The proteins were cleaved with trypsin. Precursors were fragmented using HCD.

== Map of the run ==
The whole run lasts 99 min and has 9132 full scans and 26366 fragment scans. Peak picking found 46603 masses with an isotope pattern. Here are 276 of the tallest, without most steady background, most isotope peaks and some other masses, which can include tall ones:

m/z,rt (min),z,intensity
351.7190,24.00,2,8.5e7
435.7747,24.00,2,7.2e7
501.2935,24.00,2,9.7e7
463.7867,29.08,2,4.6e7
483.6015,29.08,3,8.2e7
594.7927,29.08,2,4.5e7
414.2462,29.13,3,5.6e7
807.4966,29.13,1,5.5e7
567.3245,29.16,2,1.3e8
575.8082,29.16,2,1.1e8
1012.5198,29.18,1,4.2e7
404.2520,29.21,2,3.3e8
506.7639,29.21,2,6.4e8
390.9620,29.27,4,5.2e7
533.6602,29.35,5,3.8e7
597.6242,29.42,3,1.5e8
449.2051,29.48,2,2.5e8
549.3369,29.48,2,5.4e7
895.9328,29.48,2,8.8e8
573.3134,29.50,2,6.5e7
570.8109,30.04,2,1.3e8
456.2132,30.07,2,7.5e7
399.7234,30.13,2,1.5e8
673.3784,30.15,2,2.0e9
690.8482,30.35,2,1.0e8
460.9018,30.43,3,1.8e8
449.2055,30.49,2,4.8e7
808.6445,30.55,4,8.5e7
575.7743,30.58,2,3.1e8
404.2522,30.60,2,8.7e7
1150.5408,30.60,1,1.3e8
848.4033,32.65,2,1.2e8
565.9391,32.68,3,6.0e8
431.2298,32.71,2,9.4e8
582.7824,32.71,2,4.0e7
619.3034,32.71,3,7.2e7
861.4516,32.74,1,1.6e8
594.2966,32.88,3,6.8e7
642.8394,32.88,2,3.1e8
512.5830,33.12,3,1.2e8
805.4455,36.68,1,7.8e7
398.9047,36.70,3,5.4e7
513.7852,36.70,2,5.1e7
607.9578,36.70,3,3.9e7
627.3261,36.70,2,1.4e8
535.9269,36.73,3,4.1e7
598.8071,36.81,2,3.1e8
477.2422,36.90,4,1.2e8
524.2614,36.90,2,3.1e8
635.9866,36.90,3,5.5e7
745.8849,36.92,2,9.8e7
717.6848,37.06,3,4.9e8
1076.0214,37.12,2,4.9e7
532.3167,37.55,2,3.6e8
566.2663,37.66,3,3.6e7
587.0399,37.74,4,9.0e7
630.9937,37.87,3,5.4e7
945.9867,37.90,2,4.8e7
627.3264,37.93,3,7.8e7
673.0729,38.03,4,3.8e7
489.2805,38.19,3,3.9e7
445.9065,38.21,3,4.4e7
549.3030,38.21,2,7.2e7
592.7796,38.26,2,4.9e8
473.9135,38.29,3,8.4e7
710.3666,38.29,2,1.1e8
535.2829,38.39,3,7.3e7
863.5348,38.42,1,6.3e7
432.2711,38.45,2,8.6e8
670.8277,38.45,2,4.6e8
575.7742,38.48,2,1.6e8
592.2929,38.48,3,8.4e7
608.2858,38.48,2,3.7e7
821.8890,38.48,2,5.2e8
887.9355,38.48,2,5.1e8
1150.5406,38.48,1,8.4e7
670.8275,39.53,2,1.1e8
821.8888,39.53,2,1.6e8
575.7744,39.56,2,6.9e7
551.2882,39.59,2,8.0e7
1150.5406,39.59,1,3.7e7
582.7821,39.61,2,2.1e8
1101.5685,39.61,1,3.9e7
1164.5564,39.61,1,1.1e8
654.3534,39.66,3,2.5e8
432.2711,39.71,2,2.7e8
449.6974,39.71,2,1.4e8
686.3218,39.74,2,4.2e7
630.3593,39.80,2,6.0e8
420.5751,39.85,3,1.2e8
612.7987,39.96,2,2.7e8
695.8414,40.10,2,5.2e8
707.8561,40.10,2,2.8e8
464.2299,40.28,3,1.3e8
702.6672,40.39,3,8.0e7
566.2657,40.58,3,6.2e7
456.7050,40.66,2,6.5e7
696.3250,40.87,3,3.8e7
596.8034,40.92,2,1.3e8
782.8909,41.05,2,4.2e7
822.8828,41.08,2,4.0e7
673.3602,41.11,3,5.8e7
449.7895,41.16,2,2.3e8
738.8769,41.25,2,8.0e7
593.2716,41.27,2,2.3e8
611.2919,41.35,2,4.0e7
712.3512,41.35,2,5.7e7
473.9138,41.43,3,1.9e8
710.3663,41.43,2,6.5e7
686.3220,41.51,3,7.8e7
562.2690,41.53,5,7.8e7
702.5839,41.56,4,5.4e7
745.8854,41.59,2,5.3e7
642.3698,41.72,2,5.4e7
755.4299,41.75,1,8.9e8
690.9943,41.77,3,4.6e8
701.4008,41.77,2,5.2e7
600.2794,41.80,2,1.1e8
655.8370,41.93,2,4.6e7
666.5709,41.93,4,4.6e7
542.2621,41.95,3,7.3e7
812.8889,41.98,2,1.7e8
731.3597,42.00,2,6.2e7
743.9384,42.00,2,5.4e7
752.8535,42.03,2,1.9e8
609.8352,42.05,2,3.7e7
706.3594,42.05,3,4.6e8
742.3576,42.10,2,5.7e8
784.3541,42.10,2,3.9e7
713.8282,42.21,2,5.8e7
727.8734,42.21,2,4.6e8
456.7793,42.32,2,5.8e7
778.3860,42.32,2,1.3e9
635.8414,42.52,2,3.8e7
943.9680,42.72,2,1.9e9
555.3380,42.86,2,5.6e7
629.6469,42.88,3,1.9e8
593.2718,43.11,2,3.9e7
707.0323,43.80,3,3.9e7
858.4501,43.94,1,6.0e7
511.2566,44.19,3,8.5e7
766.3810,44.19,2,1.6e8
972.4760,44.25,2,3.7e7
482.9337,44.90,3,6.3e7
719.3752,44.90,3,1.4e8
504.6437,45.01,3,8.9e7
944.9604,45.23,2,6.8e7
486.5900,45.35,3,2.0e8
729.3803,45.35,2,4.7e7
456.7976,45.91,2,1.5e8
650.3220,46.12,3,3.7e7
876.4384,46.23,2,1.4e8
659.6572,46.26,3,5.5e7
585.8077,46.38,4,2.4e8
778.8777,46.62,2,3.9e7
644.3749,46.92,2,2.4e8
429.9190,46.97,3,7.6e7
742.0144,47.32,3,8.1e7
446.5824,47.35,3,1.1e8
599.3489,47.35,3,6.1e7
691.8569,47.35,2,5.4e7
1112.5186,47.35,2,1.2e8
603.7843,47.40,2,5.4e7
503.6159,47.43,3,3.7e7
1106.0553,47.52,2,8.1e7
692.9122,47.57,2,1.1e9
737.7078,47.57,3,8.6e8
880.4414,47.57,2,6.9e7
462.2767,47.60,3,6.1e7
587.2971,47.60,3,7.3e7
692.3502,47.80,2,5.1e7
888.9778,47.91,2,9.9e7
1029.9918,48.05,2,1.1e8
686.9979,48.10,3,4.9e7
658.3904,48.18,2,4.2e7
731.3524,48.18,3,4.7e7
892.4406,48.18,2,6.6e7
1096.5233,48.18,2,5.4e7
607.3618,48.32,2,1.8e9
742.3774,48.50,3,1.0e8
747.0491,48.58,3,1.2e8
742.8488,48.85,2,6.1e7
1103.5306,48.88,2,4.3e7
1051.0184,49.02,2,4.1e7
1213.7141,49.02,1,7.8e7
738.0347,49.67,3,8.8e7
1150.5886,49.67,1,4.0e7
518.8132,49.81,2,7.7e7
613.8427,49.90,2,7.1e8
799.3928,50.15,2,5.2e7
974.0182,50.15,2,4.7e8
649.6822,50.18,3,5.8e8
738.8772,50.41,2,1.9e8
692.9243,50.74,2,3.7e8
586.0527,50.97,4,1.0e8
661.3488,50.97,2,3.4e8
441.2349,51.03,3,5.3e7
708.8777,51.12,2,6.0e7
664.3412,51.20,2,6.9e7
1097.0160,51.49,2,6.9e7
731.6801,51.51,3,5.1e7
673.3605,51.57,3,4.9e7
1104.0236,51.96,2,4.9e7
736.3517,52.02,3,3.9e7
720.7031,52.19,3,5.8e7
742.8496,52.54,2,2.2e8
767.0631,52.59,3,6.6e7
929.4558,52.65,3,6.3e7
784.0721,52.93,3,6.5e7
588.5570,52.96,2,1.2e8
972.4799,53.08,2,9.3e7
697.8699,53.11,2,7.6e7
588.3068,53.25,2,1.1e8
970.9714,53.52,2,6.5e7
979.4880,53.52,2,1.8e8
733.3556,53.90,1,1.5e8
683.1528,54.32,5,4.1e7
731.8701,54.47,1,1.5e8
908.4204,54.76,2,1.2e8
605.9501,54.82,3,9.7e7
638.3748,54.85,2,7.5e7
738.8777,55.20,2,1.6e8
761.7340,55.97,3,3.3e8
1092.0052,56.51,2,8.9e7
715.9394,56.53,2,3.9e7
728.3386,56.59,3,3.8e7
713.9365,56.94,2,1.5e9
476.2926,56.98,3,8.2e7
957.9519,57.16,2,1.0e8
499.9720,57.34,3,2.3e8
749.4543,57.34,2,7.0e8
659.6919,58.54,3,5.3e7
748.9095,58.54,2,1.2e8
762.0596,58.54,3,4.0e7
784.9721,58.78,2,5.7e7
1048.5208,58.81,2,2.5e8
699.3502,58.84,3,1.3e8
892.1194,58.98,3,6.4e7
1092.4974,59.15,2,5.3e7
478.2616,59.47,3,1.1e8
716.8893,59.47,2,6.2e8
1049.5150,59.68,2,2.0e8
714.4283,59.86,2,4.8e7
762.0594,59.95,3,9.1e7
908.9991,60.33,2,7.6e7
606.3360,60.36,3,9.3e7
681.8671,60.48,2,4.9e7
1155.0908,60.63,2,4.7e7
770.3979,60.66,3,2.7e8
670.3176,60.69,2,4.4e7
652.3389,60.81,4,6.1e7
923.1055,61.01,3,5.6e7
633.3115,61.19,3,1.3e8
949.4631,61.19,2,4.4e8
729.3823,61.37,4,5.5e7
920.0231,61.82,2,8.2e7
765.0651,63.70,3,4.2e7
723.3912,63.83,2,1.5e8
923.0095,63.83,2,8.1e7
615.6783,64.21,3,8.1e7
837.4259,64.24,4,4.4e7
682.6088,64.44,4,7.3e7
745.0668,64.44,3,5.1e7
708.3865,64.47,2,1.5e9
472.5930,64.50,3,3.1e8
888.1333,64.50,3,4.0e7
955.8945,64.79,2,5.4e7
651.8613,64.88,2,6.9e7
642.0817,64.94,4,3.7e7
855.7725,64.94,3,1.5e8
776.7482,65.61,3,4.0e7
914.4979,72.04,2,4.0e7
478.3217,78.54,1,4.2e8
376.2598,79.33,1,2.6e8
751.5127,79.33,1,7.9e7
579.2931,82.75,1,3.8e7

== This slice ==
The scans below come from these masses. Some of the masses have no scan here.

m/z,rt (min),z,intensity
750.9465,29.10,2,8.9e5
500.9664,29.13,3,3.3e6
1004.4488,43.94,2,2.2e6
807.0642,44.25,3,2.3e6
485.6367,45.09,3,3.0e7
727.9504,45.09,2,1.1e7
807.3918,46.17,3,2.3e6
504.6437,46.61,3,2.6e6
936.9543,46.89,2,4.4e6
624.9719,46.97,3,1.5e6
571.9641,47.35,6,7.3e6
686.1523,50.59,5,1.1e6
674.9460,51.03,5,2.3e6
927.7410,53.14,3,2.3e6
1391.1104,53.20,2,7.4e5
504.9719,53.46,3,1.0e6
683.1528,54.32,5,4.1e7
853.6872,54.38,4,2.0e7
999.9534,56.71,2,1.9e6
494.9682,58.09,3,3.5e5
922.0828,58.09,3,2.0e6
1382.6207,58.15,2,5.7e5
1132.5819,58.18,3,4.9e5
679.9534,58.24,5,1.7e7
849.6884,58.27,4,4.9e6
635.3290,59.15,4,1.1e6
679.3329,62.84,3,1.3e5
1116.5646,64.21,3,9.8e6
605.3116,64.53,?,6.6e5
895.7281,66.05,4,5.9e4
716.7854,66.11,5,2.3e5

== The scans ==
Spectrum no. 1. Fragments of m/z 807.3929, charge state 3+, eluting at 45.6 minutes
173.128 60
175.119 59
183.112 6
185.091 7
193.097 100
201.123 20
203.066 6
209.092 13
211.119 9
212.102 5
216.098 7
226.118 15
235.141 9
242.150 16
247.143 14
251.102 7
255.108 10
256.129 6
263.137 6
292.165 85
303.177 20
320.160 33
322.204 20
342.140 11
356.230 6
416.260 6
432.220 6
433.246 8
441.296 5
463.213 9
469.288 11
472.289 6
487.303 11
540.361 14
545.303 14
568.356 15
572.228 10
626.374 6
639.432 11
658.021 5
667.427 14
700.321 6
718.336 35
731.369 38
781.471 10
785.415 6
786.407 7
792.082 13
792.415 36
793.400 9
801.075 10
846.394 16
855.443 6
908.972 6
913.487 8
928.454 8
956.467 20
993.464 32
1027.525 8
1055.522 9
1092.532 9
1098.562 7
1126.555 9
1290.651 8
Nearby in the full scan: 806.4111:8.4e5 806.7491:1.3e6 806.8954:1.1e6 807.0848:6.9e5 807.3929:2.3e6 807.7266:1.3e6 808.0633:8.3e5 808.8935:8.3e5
Identified fragments: 175.119 -> y1+ +R, 303.177 -> y3+ +AG, 432.220 -> y4+ +E, 545.303 -> y5+ +L, 731.369 -> y7+ +GE, 846.394 -> y8+ +D, 993.464 -> y9+ +F, 1092.532 -> y10+ +V, 469.288 -> b4+, 568.356 -> b5+ +V, 667.427 -> b6+ +V, 781.471 -> b7+ +N, 211.119 -> b2-NH3+, 441.296 -> a4+, 540.361 -> a5+, 639.432 -> a6+
Leading candidate: ARLQVVNC[Carbamidomethyl]N[Deamidated]GNTVFDGELEAGR (unlikely); or ARLQVVNC[Carbamidomethyl]NGN[Deamidated]TVFDGELEAGR (unlikely)
The fragments leave the site open.

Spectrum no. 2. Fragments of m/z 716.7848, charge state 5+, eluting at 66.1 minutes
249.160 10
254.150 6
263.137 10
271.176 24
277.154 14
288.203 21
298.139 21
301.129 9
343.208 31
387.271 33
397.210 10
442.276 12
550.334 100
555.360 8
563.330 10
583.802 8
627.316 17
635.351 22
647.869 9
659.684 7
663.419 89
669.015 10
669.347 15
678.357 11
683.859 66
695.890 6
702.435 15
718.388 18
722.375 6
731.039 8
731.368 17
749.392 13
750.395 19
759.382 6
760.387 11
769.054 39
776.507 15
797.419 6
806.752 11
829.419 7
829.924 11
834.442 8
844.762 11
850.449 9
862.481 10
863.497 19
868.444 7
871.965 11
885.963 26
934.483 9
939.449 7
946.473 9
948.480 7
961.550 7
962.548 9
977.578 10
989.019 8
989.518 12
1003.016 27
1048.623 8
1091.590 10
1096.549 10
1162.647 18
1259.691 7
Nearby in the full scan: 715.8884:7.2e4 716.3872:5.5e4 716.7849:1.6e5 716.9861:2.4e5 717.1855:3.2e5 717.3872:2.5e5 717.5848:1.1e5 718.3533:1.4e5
Identified fragments: 288.203 -> y2+ +IR, 387.271 -> y3+ +V, 550.334 -> y4+ +Y, 663.419 -> y5+ +L, 776.507 -> y6+ +L, 977.578 -> y8+ +NS, 1048.623 -> y9+ +A, 1162.647 -> y10+ +N, 683.859 -> b11++, 850.449 -> b14++ +GIY, 885.963 -> b15++ +A, 934.483 -> b16++ +P, 1003.016 -> b17++ +H, 669.015 -> b17+++, 731.039 -> b18+++ +W, 769.054 -> b19+++ +N, 806.752 -> b20+++ +I, 844.762 -> b21+++ +N, 868.444 -> b22+++ +A, 271.176 -> y2-NH3+, 254.150 -> b3-H2O+, 249.160 -> internal LY-CO, 263.137 -> internal YV, 277.154 -> internal LY, 301.129 -> internal WN, 669.347 -> b17+++ isotope, 731.368 -> b18+++ isotope
Leading candidate: LSAEYVRLYRN[Deamidated]GIYAPHWNINANSLLYVIR (probable)

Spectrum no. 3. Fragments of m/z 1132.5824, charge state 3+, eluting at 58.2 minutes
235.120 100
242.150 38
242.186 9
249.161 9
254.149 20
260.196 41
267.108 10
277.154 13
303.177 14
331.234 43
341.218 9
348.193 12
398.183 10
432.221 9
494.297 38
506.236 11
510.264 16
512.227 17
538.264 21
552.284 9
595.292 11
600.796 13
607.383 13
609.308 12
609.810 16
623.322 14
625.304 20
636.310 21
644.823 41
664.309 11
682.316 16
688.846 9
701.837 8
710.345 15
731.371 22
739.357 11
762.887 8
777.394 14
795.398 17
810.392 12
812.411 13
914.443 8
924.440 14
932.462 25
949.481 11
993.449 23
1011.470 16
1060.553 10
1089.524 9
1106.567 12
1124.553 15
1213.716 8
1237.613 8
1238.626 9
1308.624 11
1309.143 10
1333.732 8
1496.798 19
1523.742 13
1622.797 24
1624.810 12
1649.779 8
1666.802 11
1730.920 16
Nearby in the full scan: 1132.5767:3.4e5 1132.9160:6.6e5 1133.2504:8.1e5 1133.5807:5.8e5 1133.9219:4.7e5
Identified fragments: 260.196 -> y2+ +LK, 331.234 -> y3+ +A, 494.297 -> y4+ +Y, 607.383 -> y5+ +I, 1333.732 -> y12+, 1496.798 -> y13+ +Y, 1730.920 -> y15+ +PH, 538.264 -> b5+, 595.292 -> b6+ +G, 682.316 -> b7+ +S, 795.398 -> b8+ +L, 932.462 -> b9+ +H, 552.284 -> b10++ +K[Carbamyl], 609.308 -> b11++ +N, 644.823 -> b12++ +A, 710.345 -> b13++ +M, 242.186 -> y2-H2O+, 254.149 -> b3-H2O+, 664.309 -> b7-H2O+, 777.394 -> b8-H2O+, 914.443 -> b9-H2O+, 600.796 -> b11-NH3++, 636.310 -> b12-NH3++, 701.837 -> b13-NH3++, 510.264 -> a5+, 235.120 -> internal PH, 249.161 -> internal IY-CO, 267.108 -> internal EH, 277.154 -> internal IY, 348.193 -> internal IYA, 398.183 -> internal PHY, 512.227 -> internal PHYN, 739.357 -> internal PHYNLN, 609.810 -> b11++ isotope
Leading candidate: LSAEHGSLHK[Carbamyl]NAMFVPHYNLNANSIIYALK (probable)

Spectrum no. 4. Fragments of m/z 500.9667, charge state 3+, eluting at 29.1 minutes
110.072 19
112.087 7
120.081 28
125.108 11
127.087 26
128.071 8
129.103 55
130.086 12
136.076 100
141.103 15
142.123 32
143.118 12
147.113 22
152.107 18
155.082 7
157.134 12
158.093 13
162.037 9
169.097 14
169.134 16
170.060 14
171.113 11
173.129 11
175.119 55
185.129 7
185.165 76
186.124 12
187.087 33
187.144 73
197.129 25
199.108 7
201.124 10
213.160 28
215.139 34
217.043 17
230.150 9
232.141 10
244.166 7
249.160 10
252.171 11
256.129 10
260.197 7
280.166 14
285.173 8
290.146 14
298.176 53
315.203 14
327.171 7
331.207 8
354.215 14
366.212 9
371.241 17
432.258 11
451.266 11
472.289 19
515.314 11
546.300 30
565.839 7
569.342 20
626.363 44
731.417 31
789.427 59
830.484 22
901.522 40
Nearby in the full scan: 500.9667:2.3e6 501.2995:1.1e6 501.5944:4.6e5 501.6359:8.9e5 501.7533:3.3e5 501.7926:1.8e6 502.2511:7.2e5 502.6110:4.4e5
Identified fragments: 147.113 -> y1+ +K, 260.197 -> y2+ +L, 187.144 -> y3++ +L, 830.484 -> y8+, 901.522 -> y9+ +A, 451.266 -> y9++, 515.314 -> y10++ +K, 215.139 -> b2+ +LT, 129.103 -> y1-H2O+, 130.086 -> y1-NH3+, 197.129 -> b2-H2O+, 315.203 -> a3+
Leading candidate: LTQQKAEGALSLLK with an M+1 precursor (confident)

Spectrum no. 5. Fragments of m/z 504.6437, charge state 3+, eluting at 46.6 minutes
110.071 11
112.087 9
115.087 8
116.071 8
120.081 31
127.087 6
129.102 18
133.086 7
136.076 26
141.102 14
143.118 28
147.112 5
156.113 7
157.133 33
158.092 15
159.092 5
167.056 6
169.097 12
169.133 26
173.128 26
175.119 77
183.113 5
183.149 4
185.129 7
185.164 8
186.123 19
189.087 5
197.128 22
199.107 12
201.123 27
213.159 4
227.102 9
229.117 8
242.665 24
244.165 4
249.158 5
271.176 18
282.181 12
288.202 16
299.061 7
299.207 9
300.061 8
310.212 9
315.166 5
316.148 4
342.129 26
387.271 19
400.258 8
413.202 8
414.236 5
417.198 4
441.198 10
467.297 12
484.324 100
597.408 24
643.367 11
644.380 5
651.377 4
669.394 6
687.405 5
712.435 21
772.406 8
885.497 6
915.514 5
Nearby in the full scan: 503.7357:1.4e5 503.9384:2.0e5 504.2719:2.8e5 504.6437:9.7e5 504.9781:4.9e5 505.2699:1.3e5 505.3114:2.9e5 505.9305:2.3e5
Identified fragments: 175.119 -> y1+ +R, 288.202 -> y2+ +L, 387.271 -> y3+ +V, 484.324 -> y4+ +P, 242.665 -> y4++, 597.408 -> y5+ +L, 712.435 -> y6+ +D, 299.207 -> b2+ +[Carbamidomethyl]-IK, 400.258 -> b3+ +T, 687.405 -> b6+ +VTS, 915.514 -> b8+ +LD, 158.092 -> y1-NH3+, 271.176 -> y2-NH3+, 467.297 -> y4-NH3+, 282.181 -> b2-NH3+, 141.102 -> b2-H2O++, 143.118 -> a1+, 169.133 -> internal PV-CO, 173.128 -> internal TV-CO, 183.113 -> internal TV-H2O, 185.164 -> internal VL-CO, 189.087 -> internal TS, 197.128 -> internal PV, 201.123 -> internal TV, 213.159 -> internal VL, 229.117 -> internal LD, 310.212 -> internal LPV, 316.148 -> internal SLD, 417.198 -> internal TSLD, 112.087 -> immonium R-NH3
Leading candidate: [Carbamidomethyl]-IKTVTSLDLPVLR (possible); or IK[Carbamidomethyl]TVTSLDLPVLR (unlikely)
The fragments leave the site open.

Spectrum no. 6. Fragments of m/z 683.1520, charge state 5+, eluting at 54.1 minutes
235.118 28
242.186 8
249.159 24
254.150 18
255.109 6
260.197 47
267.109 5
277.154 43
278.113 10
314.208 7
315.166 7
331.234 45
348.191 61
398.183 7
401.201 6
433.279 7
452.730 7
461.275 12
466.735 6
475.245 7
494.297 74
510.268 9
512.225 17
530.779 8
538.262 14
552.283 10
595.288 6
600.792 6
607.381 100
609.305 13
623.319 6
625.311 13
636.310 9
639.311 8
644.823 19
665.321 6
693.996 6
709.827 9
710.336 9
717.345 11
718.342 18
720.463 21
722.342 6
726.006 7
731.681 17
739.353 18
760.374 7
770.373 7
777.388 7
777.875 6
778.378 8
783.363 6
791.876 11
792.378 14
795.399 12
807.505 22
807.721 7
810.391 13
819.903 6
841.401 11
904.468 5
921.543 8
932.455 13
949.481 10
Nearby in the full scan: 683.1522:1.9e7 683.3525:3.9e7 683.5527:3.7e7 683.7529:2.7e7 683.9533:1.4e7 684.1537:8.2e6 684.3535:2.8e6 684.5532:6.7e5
Against scan 3, this peptide measures about 16.00 Da heavier. The peaks in common include that scan's b9+, b10++, b11++, b12++, y2+, y3+, y4+ and y5+. Shifted by that mass, divided by the ion's charge: scan 3's b13++ to 718.342.
Identified fragments: 260.197 -> y2+ +LK, 331.234 -> y3+ +A, 494.297 -> y4+ +Y, 607.381 -> y5+ +I, 720.463 -> y6+ +I, 807.505 -> y7+ +S, 921.543 -> y8+ +N, 461.275 -> y8++, 401.201 -> b4+, 538.262 -> b5+ +H, 595.288 -> b6+ +G, 795.399 -> b8+ +SL, 932.455 -> b9+ +H, 466.735 -> b9++, 552.283 -> b10++ +K[Carbamyl], 609.305 -> b11++ +N, 644.823 -> b12++ +A, 718.342 -> b13++ +M[Oxidation], 791.876 -> b14++ +F, 841.401 -> b15++ +V, 639.311 -> b17+++ +PH, 731.681 -> b19+++ +YN, 242.186 -> y2-H2O+, 314.208 -> y3-NH3+, 254.150 -> b3-H2O+, 777.388 -> b8-H2O+, 600.792 -> b11-NH3++, 636.310 -> b12-NH3++, 709.827 -> b13-NH3++, 783.363 -> b14-NH3++, 510.268 -> a5+, 904.468 -> a9+, 235.118 -> internal PH, 249.159 -> internal IY-CO, 267.109 -> internal EH, 277.154 -> internal IY, 278.113 -> internal YN, 315.166 -> internal NSI, 348.191 -> internal IYA, 398.183 -> internal PHY, 512.225 -> internal PHYN, 625.311 -> internal PHYNL, 739.353 -> internal PHYNLN, 792.378 -> b14++ isotope
Leading candidate: LSAEHGSLHK[Carbamyl]NAM[Oxidation]FVPHYNLNANSIIYALK (probable)

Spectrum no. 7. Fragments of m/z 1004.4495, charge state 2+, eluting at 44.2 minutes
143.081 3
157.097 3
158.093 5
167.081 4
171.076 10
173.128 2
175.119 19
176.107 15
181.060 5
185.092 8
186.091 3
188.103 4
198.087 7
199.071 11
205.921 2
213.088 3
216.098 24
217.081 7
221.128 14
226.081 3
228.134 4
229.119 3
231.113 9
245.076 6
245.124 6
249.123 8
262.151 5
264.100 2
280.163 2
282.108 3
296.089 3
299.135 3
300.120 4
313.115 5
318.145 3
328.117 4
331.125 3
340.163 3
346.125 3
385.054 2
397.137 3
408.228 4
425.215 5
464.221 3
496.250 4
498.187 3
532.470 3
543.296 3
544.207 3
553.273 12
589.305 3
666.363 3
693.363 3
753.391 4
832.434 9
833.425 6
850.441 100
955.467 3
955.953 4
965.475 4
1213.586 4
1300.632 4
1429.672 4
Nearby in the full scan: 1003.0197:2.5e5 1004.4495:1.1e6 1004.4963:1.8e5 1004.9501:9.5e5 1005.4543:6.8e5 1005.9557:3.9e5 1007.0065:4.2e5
Identified fragments: 175.119 -> y1+ +R, 262.151 -> y2+ +S, 425.215 -> y3+ +Y, 496.250 -> y4+ +A, 553.273 -> y5+ +G, 666.363 -> y6+ +I, 753.391 -> y7+ +S, 850.441 -> y8+ +P, 965.475 -> y9+ +D, 1213.586 -> y11+ +TF, 1300.632 -> y12+ +S, 1429.672 -> y13+ +E, 249.123 -> b2+ +FT, 464.221 -> b4+ +NT, 158.093 -> y1-NH3+, 245.124 -> y2-NH3+, 832.434 -> y8-H2O+, 833.425 -> y8-NH3+, 231.113 -> b2-H2O+, 221.128 -> a2+, 157.097 -> internal PS-CO, 167.081 -> internal PS-H2O, 185.092 -> internal PS, 188.103 -> internal TN-CO, 198.087 -> internal TN-H2O, 199.071 -> internal TD-H2O, 213.088 -> internal DP, 216.098 -> internal TN, 217.081 -> internal TD, 245.076 -> internal DE, 282.108 -> internal DPS-H2O, 300.120 -> internal DPS, 313.115 -> internal NTD-H2O, 331.125 -> internal NTD, 346.125 -> internal TDE
Leading candidate: FTNTDESTFDPSIGAYSR (confident)

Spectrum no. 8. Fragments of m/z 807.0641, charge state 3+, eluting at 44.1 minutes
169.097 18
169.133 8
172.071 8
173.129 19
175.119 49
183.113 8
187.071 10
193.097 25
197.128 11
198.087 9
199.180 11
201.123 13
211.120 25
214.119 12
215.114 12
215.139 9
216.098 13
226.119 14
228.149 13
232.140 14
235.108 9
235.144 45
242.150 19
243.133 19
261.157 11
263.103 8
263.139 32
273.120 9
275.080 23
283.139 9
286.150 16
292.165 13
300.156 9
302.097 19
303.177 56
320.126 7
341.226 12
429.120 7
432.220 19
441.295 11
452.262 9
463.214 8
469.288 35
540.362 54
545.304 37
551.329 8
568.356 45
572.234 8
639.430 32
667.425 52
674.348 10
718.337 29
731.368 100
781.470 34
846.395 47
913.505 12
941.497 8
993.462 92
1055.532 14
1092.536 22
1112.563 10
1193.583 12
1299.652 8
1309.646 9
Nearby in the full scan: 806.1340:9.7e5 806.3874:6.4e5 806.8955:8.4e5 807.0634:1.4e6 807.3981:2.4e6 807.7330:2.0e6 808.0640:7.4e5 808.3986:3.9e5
Identified fragments: 175.119 -> y1+ +R, 232.140 -> y2+ +G, 303.177 -> y3+ +A, 432.220 -> y4+ +E, 545.304 -> y5+ +L, 674.348 -> y6+ +E, 731.368 -> y7+ +G, 846.395 -> y8+ +D, 993.462 -> y9+ +F, 1092.536 -> y10+ +V, 1193.583 -> y11+ +T, 341.226 -> b3+ +ARL, 469.288 -> b4+ +Q, 568.356 -> b5+ +V, 667.425 -> b6+ +V, 781.470 -> b7+ +N, 941.497 -> b8+ +C[Carbamidomethyl], 1055.532 -> b9+ +N, 1112.563 -> b10+ +G, 215.114 -> y2-NH3+, 286.150 -> y3-NH3+, 211.120 -> b2-NH3+, 452.262 -> b4-NH3+, 551.329 -> b5-NH3+, 1309.646 -> b12-H2O+, 441.295 -> a4+, 540.362 -> a5+, 639.430 -> a6+, 913.505 -> a8+, 172.071 -> internal NG, 173.129 -> internal TV-CO, 183.113 -> internal TV-H2O, 187.071 -> internal GE, 198.087 -> internal NT-H2O, 201.123 -> internal TV, 214.119 -> internal VN, 215.139 -> internal EL-CO, 216.098 -> internal NT, 235.108 -> internal FD-CO, 242.150 -> internal LQ, 243.133 -> internal EL, 263.103 -> internal FD, 273.120 -> internal GNT, 275.080 -> internal NC[Carbamidomethyl], 300.156 -> internal GEL, 302.097 -> internal DGE, 320.126 -> internal FDG
Leading candidate: ARLQVVNC[Carbamidomethyl]NGNTVFDGELEAGR (confident)

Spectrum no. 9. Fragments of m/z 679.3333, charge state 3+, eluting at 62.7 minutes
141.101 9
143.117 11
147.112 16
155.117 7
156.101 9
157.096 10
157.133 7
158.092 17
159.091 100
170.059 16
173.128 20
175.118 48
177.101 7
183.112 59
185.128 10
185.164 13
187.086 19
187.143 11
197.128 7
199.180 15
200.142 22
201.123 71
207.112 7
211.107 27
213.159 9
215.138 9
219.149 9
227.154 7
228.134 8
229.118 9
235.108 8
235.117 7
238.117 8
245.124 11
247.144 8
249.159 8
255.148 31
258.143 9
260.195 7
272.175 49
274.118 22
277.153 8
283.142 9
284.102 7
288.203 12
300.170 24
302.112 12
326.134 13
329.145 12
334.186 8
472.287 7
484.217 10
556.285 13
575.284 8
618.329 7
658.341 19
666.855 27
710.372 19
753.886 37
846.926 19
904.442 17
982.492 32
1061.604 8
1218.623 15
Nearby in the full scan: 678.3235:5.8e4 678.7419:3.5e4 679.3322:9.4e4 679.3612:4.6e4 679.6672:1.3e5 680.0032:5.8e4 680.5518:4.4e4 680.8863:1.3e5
Identified fragments: 175.118 -> y1+ +R, 556.285 -> y4+ +FFS, 982.492 -> y8+, 618.329 -> y10++ +PR, 666.855 -> y11++ +P, 710.372 -> y12++ +S, 753.886 -> y13++ +S, 846.926 -> y14++ +W, 904.442 -> y15++ +D, 229.118 -> b2+ +EV, 158.092 -> y1-NH3+, 245.124 -> y2-NH3+, 1218.623 -> y10-NH3+, 658.341 -> y11-NH3++, 211.107 -> b2-H2O+, 326.134 -> b3-H2O+, 201.123 -> a2+, 207.112 -> internal FS-CO, 235.108 -> internal FS, 274.118 -> internal WS, 302.112 -> internal DW, 159.091 -> immonium W
Leading candidate: EVDWSSPPRPLSEFFSR (confident)

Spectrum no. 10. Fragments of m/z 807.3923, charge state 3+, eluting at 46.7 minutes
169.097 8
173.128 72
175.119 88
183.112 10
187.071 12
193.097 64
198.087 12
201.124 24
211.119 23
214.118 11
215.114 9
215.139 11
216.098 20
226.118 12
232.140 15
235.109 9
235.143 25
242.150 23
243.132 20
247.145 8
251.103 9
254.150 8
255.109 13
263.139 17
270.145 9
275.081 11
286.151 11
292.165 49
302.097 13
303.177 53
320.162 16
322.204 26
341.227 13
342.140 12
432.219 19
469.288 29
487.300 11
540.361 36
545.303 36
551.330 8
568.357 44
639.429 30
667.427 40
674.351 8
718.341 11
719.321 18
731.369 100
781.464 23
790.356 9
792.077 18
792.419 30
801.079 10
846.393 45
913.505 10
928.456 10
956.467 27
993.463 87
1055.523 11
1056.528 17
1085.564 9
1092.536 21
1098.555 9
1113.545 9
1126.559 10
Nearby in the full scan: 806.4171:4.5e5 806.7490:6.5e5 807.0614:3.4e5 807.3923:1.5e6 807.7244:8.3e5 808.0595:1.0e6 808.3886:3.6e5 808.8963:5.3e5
Relative to scan 8, the neutral mass is about 0.98 Da heavier. The peaks in common include scan 8's y3+, y4+, y5+, y6+, y7+, y8+, y9+ and y10+. Moved by the same mass: that scan's b9+ to 1056.528, b10+ to 1113.545.
Identified fragments: 175.119 -> y1+ +R, 232.140 -> y2+ +G, 303.177 -> y3+ +A, 432.219 -> y4+ +E, 545.303 -> y5+ +L, 674.351 -> y6+ +E, 731.369 -> y7+ +G, 846.393 -> y8+ +D, 993.463 -> y9+ +F, 1092.536 -> y10+ +V, 341.227 -> b3+ +ARL, 469.288 -> b4+ +Q, 568.357 -> b5+ +V, 667.427 -> b6+ +V, 781.464 -> b7+ +N, 1056.528 -> b9+ +C[Carbamidomethyl]N[Deamidated], 1113.545 -> b10+ +G, 215.114 -> y2-NH3+, 286.151 -> y3-NH3+, 211.119 -> b2-NH3+, 551.330 -> b5-NH3+, 540.361 -> a5+, 639.429 -> a6+, 173.128 -> internal TV-CO, 183.112 -> internal TV-H2O, 187.071 -> internal GE, 198.087 -> internal NT-H2O, 201.124 -> internal TV, 214.118 -> internal VN, 215.139 -> internal EL-CO, 216.098 -> internal NT, 242.150 -> internal LQ, 243.132 -> internal EL, 247.145 -> internal VF, 275.081 -> internal NC[Carbamidomethyl], 302.097 -> internal DGE
Leading candidate: ARLQVVNC[Carbamidomethyl]N[Deamidated]GNTVFDGELEAGR (confident)

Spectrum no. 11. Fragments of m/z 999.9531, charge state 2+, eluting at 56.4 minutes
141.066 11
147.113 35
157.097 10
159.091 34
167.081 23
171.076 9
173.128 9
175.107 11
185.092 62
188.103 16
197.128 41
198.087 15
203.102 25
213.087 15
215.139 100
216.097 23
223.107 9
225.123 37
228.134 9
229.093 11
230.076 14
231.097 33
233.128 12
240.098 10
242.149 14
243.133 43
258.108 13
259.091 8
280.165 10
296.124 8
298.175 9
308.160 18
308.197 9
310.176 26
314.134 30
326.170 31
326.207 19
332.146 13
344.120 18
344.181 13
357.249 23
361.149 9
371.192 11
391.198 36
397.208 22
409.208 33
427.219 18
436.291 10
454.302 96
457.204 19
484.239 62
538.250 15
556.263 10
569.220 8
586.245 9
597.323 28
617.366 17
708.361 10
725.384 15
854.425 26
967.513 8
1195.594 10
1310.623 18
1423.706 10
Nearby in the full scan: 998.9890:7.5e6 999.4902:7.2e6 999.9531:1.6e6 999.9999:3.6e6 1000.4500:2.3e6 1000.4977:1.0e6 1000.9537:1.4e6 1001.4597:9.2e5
Identified fragments: 147.113 -> y1+ +K, 357.249 -> y3+ +PL, 454.302 -> y4+ +P, 617.366 -> y5+ +Y, 216.097 -> b2+ +NT, 436.291 -> y4-H2O+, 198.087 -> b2-H2O+, 361.149 -> b3-H2O+, 188.103 -> a2+, 159.091 -> immonium W
Leading candidate: NTYGWSSALDGDDYPPLK (probable)
Likely interfering peptide: ELTTEIDNNIEQISSYK, charge 2, m/z 998.99; its peaks: 243.133 -> b2+, 310.176 -> y2+, 344.181 -> b3+, 397.208 -> y3+, 484.239 -> y4+, 597.323 -> y5+, 725.384 -> y6+, 854.425 -> y7+, 967.513 -> y8+, 1195.594 -> y10+, 1310.623 -> y11+, 1423.706 -> y12+

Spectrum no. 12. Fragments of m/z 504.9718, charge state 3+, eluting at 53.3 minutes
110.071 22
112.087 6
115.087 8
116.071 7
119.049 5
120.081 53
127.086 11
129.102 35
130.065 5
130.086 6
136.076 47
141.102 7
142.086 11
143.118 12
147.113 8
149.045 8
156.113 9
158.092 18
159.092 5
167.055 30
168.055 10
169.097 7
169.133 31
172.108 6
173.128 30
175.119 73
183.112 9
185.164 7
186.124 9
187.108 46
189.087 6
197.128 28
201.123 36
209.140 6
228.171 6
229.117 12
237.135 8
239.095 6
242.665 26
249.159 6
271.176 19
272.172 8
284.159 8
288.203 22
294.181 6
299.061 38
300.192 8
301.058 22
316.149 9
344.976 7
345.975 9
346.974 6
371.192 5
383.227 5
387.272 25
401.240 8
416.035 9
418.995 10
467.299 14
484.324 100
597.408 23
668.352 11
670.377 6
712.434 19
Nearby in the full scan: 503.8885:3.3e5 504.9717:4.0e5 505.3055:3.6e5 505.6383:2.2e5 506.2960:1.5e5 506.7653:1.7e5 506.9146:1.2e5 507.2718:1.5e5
Identified fragments: 175.119 -> y1+ +R, 288.203 -> y2+ +L, 387.272 -> y3+ +V, 484.324 -> y4+ +P, 242.665 -> y4++, 597.408 -> y5+ +L, 712.434 -> y6+ +D, 300.192 -> b2+ +IK[Carboxymethyl], 401.240 -> b3+ +T, 201.123 -> b3++, 158.092 -> y1-NH3+, 271.176 -> y2-NH3+, 467.299 -> y4-NH3+, 142.086 -> b2-NH3++, 383.227 -> b3-H2O+, 670.377 -> b6-H2O+, 316.149 -> internal SLD, 112.087 -> immonium R-NH3
Leading candidate: IK[Carboxymethyl]TVTSLDLPVLR (likely); or [Carboxymethyl]-IKTVTSLDLPVLR (unlikely)
The fragments leave the site open.

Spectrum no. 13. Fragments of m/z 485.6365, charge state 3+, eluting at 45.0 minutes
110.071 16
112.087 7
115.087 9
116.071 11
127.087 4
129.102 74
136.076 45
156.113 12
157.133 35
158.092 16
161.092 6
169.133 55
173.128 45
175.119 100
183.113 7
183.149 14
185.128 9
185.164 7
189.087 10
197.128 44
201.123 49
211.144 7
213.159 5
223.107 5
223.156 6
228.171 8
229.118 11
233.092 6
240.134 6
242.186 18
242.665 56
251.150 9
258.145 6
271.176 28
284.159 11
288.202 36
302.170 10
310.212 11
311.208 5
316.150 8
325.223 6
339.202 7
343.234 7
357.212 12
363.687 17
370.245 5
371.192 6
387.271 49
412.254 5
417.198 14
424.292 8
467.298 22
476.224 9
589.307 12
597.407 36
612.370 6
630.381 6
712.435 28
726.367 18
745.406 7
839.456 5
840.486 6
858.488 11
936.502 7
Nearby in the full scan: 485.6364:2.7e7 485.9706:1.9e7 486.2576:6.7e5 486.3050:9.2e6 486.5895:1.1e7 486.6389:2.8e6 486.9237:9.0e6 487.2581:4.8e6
Identified fragments: 175.119 -> y1+ +R, 288.202 -> y2+ +L, 387.271 -> y3+ +V, 242.665 -> y4++ +P, 597.407 -> y5+ +L, 712.435 -> y6+ +D, 242.186 -> b2+ +IK, 343.234 -> b3+ +T, 630.381 -> b6+ +VTS, 858.488 -> b8+ +LD, 158.092 -> y1-NH3+, 271.176 -> y2-NH3+, 370.245 -> y3-NH3+, 467.298 -> y4-NH3+, 325.223 -> b3-H2O+, 424.292 -> b4-H2O+, 612.370 -> b6-H2O+, 840.486 -> b8-H2O+, 284.159 -> internal TVT-H2O, 302.170 -> internal TVT, 310.212 -> internal LPV, 316.150 -> internal SLD, 417.198 -> internal TSLD, 112.087 -> immonium R-NH3
Leading candidate: IKTVTSLDLPVLR (confident)
Likely interfering peptide: ALYSSPIHIWDR, charge 3, m/z 486.59; its peaks: 185.128 -> b2+, 476.224 -> y3+, 589.307 -> y4+, 726.367 -> y5+, 839.456 -> y6+, 936.502 -> y7+

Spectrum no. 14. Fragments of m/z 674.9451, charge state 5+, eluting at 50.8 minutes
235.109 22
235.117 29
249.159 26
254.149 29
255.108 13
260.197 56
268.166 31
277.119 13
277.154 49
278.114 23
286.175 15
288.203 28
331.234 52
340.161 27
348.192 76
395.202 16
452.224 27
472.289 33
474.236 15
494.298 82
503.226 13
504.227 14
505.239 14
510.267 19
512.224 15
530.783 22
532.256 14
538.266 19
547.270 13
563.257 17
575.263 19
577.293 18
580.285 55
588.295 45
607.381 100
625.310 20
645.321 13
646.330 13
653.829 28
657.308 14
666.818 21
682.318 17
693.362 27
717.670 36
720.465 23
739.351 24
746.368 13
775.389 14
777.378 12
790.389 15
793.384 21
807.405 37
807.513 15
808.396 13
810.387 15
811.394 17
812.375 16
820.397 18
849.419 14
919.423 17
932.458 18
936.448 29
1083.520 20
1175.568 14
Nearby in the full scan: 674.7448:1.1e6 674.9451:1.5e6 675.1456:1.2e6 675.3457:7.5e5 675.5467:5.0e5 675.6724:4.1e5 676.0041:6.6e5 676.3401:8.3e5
Identified fragments: 260.197 -> y2+ +LK, 331.234 -> y3+ +A, 494.298 -> y4+ +Y, 607.381 -> y5+ +I, 720.465 -> y6+ +I, 538.266 -> b5+, 682.318 -> b7+ +GS, 932.458 -> b9+ +LH, 530.783 -> b10++ +K, 1175.568 -> b11+ +N[Deamidated], 588.295 -> b11++, 820.397 -> b15++, 547.270 -> b15+++, 625.310 -> b17+++ +PH, 717.670 -> b19+++ +YN, 793.384 -> b21+++ +LN, 254.149 -> b3-H2O+, 811.394 -> b15-H2O++, 510.267 -> a5+, 348.192 -> internal IYA, 395.202 -> internal HGSL, 452.224 -> internal HKN[Deamidated]A, 505.239 -> internal YNLN, 512.224 -> internal PHYN, 739.351 -> internal PHYNLN
Leading candidate: LSAEHGSLHKN[Deamidated]AM[Oxidation]FVPHYNLNANSIIYALK with an M+1 precursor (probable)

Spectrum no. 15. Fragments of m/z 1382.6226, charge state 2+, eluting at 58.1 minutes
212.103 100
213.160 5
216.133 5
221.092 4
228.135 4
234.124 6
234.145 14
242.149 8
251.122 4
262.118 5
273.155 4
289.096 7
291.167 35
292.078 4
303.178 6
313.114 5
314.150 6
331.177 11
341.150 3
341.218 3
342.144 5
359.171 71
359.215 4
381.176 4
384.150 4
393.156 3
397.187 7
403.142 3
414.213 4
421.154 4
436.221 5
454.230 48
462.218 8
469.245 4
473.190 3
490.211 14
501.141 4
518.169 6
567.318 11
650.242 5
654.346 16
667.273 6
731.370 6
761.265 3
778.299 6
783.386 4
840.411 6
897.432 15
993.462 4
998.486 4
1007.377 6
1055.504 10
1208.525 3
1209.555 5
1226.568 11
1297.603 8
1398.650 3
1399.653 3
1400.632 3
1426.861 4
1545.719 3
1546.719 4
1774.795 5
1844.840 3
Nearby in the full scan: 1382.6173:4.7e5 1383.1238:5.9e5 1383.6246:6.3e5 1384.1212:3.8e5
Identified fragments: 234.145 -> y2+ +SK, 291.167 -> y3+ +G, 454.230 -> y4+ +Y, 567.318 -> y5+ +I, 654.346 -> y6+ +S, 783.386 -> y7+ +E, 840.411 -> y8+ +G, 897.432 -> y9+ +G, 998.486 -> y10+ +T, 1055.504 -> y11+ +G, 1226.568 -> y13+ +GN, 1297.603 -> y14+ +A, 1398.650 -> y15+ +T, 1545.719 -> y16+ +F, 1774.795 -> y19+ +GGD, 213.160 -> b2+ +VI, 216.133 -> y2-H2O+, 273.155 -> y3-H2O+, 436.221 -> y4-H2O+, 359.171 -> internal PNF, 393.156 -> internal NFM, 403.142 -> internal C[Carbamidomethyl]QGG, 490.211 -> internal PNFM, 650.242 -> internal PNFMC[Carbamidomethyl], 778.299 -> internal PNFMC[Carbamidomethyl]Q, 1399.653 -> y15+ isotope, 1546.719 -> y16+ isotope
Leading candidate: VIPNFMC[Carbamidomethyl]QGGDFTAGNGTGGESIYGSK (confident)

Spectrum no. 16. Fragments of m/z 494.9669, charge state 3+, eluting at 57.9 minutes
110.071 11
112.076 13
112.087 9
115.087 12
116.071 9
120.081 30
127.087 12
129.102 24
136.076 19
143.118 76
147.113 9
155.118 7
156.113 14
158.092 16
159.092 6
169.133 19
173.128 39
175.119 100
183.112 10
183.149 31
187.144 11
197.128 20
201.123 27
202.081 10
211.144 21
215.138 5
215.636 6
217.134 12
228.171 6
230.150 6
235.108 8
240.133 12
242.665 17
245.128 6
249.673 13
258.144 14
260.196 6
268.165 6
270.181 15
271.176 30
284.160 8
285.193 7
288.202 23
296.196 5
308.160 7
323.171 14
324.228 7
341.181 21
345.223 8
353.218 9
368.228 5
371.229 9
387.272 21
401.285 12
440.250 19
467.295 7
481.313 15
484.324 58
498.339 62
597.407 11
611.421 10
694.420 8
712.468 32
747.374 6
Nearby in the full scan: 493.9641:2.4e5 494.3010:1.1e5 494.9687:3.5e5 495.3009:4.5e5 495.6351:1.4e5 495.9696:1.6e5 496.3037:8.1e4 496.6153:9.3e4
Relative to scan 13, the neutral mass is about 27.99 Da heavier. Recurring here: scan 13's y1+, y2+, y3+, y4++ and y5+. Shifted by that mass: that scan's b2+ to 270.181, b3+ to 371.229.
Identified fragments: 175.119 -> y1+ +R, 288.202 -> y2+ +L, 387.272 -> y3+ +V, 484.324 -> y4+ +P, 242.665 -> y4++, 597.407 -> y5+ +L, 270.181 -> b2+ +[Formyl]-IK, 371.229 -> b3+ +T, 158.092 -> y1-NH3+, 271.176 -> y2-NH3+, 467.295 -> y4-NH3+, 694.420 -> y6-H2O+, 353.218 -> b3-H2O+, 112.087 -> immonium R-NH3
Leading candidate: [Formyl]-IKTVTSLDLPVLR (possible); or IK[Formyl]TVTSLDLPVLR (unlikely)
The fragments leave the site open.

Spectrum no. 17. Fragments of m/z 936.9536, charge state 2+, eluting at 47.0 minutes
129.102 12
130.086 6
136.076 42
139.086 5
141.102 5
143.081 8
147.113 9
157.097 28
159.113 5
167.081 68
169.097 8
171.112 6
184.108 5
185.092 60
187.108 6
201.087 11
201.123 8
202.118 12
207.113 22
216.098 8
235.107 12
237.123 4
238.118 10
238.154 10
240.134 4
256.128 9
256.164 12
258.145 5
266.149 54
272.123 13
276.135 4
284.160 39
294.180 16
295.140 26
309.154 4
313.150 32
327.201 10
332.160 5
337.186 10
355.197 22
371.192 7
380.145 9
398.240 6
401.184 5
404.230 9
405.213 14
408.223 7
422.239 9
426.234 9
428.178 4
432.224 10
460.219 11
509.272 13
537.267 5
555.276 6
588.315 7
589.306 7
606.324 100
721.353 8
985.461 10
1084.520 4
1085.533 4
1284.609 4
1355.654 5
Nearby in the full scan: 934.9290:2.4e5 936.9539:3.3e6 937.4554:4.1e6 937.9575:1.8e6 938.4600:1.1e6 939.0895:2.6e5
Identified fragments: 147.113 -> y1+ +K, 294.180 -> y2+ +F, 422.239 -> y3+ +Q, 509.272 -> y4+ +S, 606.324 -> y5+ +P, 721.353 -> y6+ +D, 985.461 -> y8+ +TY, 1084.520 -> y9+ +V, 1284.609 -> y11+ +AE, 1355.654 -> y12+ +A, 235.107 -> b2+ +YA, 332.160 -> b3+ +P, 129.102 -> y1-H2O+, 130.086 -> y1-NH3+, 404.230 -> y3-H2O+, 405.213 -> y3-NH3+, 588.315 -> y5-H2O+, 401.184 -> b4-H2O+, 207.113 -> a2+, 238.118 -> internal APS-H2O, 240.134 -> internal SVA-H2O, 256.128 -> internal APS, 258.145 -> internal SVA, 266.149 -> internal PSV-H2O, 272.123 -> internal AAE, 284.160 -> internal PSV, 295.140 -> internal PSQ-H2O, 313.150 -> internal PSQ, 355.197 -> internal APSV, 371.192 -> internal VAAE, 380.145 -> internal TYD, 426.234 -> internal PSVAA, 428.178 -> internal DPSQ, 460.219 -> internal PSQF, 555.276 -> internal PSVAAE, 136.076 -> immonium Y
Leading candidate: YAPSVAAEVTYDPSQFK (confident)

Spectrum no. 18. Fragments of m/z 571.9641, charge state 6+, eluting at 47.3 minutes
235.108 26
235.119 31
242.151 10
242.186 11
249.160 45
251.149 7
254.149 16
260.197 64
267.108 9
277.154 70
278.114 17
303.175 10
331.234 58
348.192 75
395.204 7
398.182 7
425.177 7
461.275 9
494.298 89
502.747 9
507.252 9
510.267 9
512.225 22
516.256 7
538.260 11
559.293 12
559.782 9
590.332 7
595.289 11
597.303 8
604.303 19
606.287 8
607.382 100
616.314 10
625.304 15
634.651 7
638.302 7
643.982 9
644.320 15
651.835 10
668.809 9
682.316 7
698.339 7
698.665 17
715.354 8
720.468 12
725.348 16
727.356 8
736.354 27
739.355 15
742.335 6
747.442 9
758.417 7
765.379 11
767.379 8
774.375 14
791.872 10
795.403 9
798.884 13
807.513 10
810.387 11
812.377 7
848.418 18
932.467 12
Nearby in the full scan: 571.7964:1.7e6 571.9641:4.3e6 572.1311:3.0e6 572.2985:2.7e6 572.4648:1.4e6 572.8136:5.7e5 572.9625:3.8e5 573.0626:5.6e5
Against scan 6, this peptide measures about 15.02 Da heavier. Shared peaks include scan 6's b9+, y2+, y3+, y4+, y5+, y6+, y7+ and y8++. Shifted by that mass, divided by the ion's charge: scan 6's b10++ to 559.782, b17+++ to 644.320.
Identified fragments: 260.197 -> y2+ +LK, 331.234 -> y3+ +A, 494.298 -> y4+ +Y, 607.382 -> y5+ +I, 720.468 -> y6+ +I, 807.513 -> y7+ +S, 461.275 -> y8++ +N, 538.260 -> b5+, 595.289 -> b6+ +G, 682.316 -> b7+ +S, 795.403 -> b8+ +L, 932.467 -> b9+ +H, 559.782 -> b10++ +K[Carboxymethyl], 644.320 -> b17+++, 698.665 -> b18+++ +Y, 774.375 -> b20+++ +NL, 812.377 -> b21+++ +N, 242.186 -> y2-H2O+, 254.149 -> b3-H2O+, 510.267 -> a5+, 235.108 -> internal YA, 235.119 -> internal PH, 249.160 -> internal IY-CO, 251.149 -> internal LH, 267.108 -> internal EH, 277.154 -> internal IY, 278.114 -> internal YN, 348.192 -> internal IYA, 395.204 -> internal HGSL, 398.182 -> internal PHY, 425.177 -> internal SAEH, 512.225 -> internal PHYN, 739.355 -> internal PHYNLN
Leading candidate: LSAEHGSLHK[Carboxymethyl]NAM[Oxidation]FVPHYNLNANSIIYALK (likely)

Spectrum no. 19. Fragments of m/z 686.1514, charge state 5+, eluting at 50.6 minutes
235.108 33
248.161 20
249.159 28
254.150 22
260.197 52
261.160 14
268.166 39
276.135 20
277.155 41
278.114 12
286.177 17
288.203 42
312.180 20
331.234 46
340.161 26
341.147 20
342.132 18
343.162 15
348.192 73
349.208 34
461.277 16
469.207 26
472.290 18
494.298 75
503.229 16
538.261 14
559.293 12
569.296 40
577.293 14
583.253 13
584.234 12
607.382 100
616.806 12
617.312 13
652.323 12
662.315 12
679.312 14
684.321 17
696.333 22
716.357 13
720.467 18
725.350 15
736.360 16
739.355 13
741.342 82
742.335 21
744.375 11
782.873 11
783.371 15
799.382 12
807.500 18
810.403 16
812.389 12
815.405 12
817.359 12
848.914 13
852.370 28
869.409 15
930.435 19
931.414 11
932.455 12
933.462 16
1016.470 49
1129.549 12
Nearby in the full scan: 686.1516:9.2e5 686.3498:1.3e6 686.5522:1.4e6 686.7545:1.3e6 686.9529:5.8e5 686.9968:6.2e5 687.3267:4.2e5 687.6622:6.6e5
Identified fragments: 260.197 -> y2+ +LK, 331.234 -> y3+ +A, 494.298 -> y4+ +Y, 607.382 -> y5+ +I, 720.467 -> y6+ +I, 807.500 -> y7+ +S, 461.277 -> y8++ +N, 538.261 -> b5+, 932.455 -> b9+, 616.806 -> b11++ +K[Carboxymethyl]N, 652.323 -> b12++ +A, 799.382 -> b14++ +M[Oxidation]F, 848.914 -> b15++ +V, 812.389 -> b21+++, 254.150 -> b3-H2O+, 348.192 -> internal IYA, 739.355 -> internal PHYNLN, 617.312 -> b11++ isotope
Leading candidate: LSAEHGSLHK[Carboxymethyl]NAM[Oxidation]FVPHYNLNANSIIYALK (possible)

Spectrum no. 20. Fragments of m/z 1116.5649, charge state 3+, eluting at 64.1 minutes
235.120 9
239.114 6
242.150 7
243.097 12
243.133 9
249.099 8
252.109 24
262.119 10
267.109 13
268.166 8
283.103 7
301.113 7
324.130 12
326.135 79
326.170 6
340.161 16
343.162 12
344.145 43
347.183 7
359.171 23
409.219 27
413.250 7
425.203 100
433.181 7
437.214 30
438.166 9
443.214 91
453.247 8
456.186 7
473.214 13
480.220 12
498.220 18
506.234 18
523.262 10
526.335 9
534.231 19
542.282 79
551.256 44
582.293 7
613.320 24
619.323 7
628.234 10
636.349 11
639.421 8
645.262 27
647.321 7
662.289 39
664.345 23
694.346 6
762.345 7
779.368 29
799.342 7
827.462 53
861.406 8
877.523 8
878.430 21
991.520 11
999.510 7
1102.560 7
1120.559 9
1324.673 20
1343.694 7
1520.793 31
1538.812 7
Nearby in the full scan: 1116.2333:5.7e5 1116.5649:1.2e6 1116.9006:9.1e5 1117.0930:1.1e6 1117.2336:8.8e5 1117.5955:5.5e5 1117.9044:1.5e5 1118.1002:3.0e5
Identified fragments: none made
Leading candidate: unidentified

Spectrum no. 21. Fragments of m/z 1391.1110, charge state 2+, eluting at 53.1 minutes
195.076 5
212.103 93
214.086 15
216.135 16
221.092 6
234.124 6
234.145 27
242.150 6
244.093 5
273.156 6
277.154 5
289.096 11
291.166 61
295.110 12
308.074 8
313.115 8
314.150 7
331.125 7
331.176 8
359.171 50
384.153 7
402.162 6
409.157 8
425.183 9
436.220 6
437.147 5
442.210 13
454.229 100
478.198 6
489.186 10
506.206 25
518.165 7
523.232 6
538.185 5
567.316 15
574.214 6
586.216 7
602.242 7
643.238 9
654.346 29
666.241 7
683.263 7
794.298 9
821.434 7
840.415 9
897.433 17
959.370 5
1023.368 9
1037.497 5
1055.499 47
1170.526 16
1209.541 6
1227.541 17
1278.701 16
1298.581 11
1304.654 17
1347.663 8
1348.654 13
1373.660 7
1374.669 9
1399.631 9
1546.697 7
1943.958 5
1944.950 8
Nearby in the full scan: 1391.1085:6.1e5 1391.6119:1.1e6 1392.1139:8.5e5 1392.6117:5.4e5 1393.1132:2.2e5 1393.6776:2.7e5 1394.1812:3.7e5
Compared with scan 15, this peptide measures about 16.98 Da heavier. The peaks in common include scan 15's y2+, y3+, y4+, y5+, y6+, y8+, y9+ and y11+.
Identified fragments: 234.145 -> y2+ +SK, 291.166 -> y3+ +G, 454.229 -> y4+ +Y, 567.316 -> y5+ +I, 654.346 -> y6+ +S, 840.415 -> y8+ +GE, 897.433 -> y9+ +G, 1055.499 -> y11+ +GT, 1170.526 -> y12+ +N[Deamidated], 1227.541 -> y13+ +G, 1298.581 -> y14+ +A, 1399.631 -> y15+ +T, 1546.697 -> y16+ +F, 216.135 -> y2-H2O+, 273.156 -> y3-H2O+, 436.220 -> y4-H2O+, 1037.497 -> y11-H2O+, 1209.541 -> y13-H2O+, 212.103 -> internal PN, 221.092 -> internal YG, 244.093 -> internal AGN[Deamidated], 277.154 -> internal IY, 289.096 -> internal C[Carbamidomethyl]Q, 295.110 -> internal FM[Oxidation], 308.074 -> internal M[Oxidation]C[Carbamidomethyl], 331.125 -> internal GN[Deamidated]GT, 359.171 -> internal PNF, 506.206 -> internal PNFM[Oxidation], 666.241 -> internal PNFM[Oxidation]C[Carbamidomethyl], 794.298 -> internal PNFM[Oxidation]C[Carbamidomethyl]Q
Leading candidate: VIPNFM[Oxidation]C[Carbamidomethyl]QGGDFTAGN[Deamidated]GTGGESIYGSK (probable)

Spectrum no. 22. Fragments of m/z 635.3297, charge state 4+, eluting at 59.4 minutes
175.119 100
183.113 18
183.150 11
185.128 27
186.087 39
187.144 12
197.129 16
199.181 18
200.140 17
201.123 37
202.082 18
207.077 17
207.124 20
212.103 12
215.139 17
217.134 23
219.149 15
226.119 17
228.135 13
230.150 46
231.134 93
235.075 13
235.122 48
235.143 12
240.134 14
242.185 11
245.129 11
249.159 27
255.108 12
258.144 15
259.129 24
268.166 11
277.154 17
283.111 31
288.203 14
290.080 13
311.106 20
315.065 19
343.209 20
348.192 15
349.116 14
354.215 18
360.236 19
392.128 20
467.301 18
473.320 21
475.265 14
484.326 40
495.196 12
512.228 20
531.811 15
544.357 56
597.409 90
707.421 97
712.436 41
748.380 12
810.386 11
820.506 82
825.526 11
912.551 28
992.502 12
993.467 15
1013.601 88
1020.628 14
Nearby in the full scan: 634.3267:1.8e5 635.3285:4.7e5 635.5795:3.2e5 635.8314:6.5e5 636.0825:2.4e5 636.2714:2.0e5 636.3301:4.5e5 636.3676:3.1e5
Identified fragments: 175.119 -> y1+ +R, 360.236 -> y3+ +KG, 473.320 -> y4+ +L, 544.357 -> y5+ +A, 707.421 -> y6+ +Y, 354.215 -> y6++, 820.506 -> y7+ +I, 467.301 -> y8++ +I, 1020.628 -> y9+ +S, 495.196 -> b4+, 343.209 -> y3-NH3+, 348.192 -> internal IYA, 512.228 -> internal PHYN
Leading candidate: N[Deamidated]TMFVPHYNLNANSIIYALKGR with an M+1 precursor (likely); or NTMFVPHYNLN[Deamidated]ANSIIYALKGR with an M+1 precursor (unlikely); or NTMFVPHYN[Deamidated]LNANSIIYALKGR with an M+1 precursor (unlikely); or NTMFVPHYNLNAN[Deamidated]SIIYALKGR with an M+1 precursor (unlikely)

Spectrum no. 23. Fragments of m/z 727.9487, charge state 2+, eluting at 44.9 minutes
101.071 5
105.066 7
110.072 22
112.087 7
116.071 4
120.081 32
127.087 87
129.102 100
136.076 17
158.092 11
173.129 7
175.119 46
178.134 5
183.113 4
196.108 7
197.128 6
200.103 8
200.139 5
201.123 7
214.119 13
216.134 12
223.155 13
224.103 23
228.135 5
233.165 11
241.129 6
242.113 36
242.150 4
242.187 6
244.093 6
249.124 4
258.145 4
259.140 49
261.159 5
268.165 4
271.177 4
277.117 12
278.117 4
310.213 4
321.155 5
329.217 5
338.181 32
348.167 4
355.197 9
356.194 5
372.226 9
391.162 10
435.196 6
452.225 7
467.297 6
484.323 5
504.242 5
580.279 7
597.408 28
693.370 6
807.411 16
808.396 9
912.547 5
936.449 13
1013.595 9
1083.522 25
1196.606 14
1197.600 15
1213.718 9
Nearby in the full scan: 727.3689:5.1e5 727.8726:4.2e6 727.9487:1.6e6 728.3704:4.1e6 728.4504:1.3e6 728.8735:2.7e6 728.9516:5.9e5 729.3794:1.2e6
Same neutral mass as scan 13, in a different charge state and at about the same time. Shared peaks include scan 13's b2+, y1+ and y5+.
Identified fragments: 175.119 -> y1+ +R, 484.323 -> y4+ +PVL, 597.408 -> y5+ +L, 912.547 -> y8+ +SLD, 1013.595 -> y9+ +T, 1213.718 -> y11+ +TV, 242.187 -> b2+ +IK, 158.092 -> y1-NH3+, 271.177 -> y2-NH3+, 467.297 -> y4-NH3+, 112.087 -> immonium R-NH3
Leading candidate: IKTVTSLDLPVLR (likely); or KITVTSLDLPVLR (unlikely)
The order of two neighbouring residues is in doubt.

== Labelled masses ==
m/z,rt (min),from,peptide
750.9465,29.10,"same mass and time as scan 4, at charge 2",LTQQKAEGALSLLK with an M+1 precursor
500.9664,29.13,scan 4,LTQQKAEGALSLLK with an M+1 precursor
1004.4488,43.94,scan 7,FTNTDESTFDPSIGAYSR
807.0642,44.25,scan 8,ARLQVVNC[Carbamidomethyl]NGNTVFDGELEAGR
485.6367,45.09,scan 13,IKTVTSLDLPVLR
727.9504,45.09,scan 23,IKTVTSLDLPVLR (uncertain)
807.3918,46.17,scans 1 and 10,ARLQVVNC[Carbamidomethyl]N[Deamidated]GNTVFDGELEAGR
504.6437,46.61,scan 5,[Carbamidomethyl]-IKTVTSLDLPVLR (uncertain)
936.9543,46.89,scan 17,YAPSVAAEVTYDPSQFK
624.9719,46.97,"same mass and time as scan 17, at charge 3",YAPSVAAEVTYDPSQFK
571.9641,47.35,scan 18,LSAEHGSLHK[Carboxymethyl]NAM[Oxidation]FVPHYNLNANSIIYALK (uncertain)
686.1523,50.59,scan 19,LSAEHGSLHK[Carboxymethyl]NAM[Oxidation]FVPHYNLNANSIIYALK (only a guess)
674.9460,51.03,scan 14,LSAEHGSLHKN[Deamidated]AM[Oxidation]FVPHYNLNANSIIYALK with an M+1 precursor
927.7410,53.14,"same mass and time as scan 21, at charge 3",VIPNFM[Oxidation]C[Carbamidomethyl]QGGDFTAGN[Deamidated]GTGGESIYGSK
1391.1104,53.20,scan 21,VIPNFM[Oxidation]C[Carbamidomethyl]QGGDFTAGN[Deamidated]GTGGESIYGSK
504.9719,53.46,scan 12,IK[Carboxymethyl]TVTSLDLPVLR (uncertain)
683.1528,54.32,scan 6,LSAEHGSLHK[Carbamyl]NAM[Oxidation]FVPHYNLNANSIIYALK
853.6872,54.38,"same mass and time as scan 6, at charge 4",LSAEHGSLHK[Carbamyl]NAM[Oxidation]FVPHYNLNANSIIYALK
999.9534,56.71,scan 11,NTYGWSSALDGDDYPPLK
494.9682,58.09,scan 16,[Formyl]-IKTVTSLDLPVLR (site uncertain)
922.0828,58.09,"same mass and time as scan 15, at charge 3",VIPNFMC[Carbamidomethyl]QGGDFTAGNGTGGESIYGSK
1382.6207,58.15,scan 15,VIPNFMC[Carbamidomethyl]QGGDFTAGNGTGGESIYGSK
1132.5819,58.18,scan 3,LSAEHGSLHK[Carbamyl]NAMFVPHYNLNANSIIYALK
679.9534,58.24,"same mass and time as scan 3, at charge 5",LSAEHGSLHK[Carbamyl]NAMFVPHYNLNANSIIYALK
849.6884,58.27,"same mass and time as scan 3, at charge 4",LSAEHGSLHK[Carbamyl]NAMFVPHYNLNANSIIYALK
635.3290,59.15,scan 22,N[Deamidated]TMFVPHYNLNANSIIYALKGR with an M+1 precursor (uncertain)
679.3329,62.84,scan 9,EVDWSSPPRPLSEFFSR
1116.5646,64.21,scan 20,no label
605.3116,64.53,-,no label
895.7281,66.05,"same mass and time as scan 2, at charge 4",LSAEYVRLYRN[Deamidated]GIYAPHWNINANSLLYVIR
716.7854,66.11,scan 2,LSAEYVRLYRN[Deamidated]GIYAPHWNINANSLLYVIR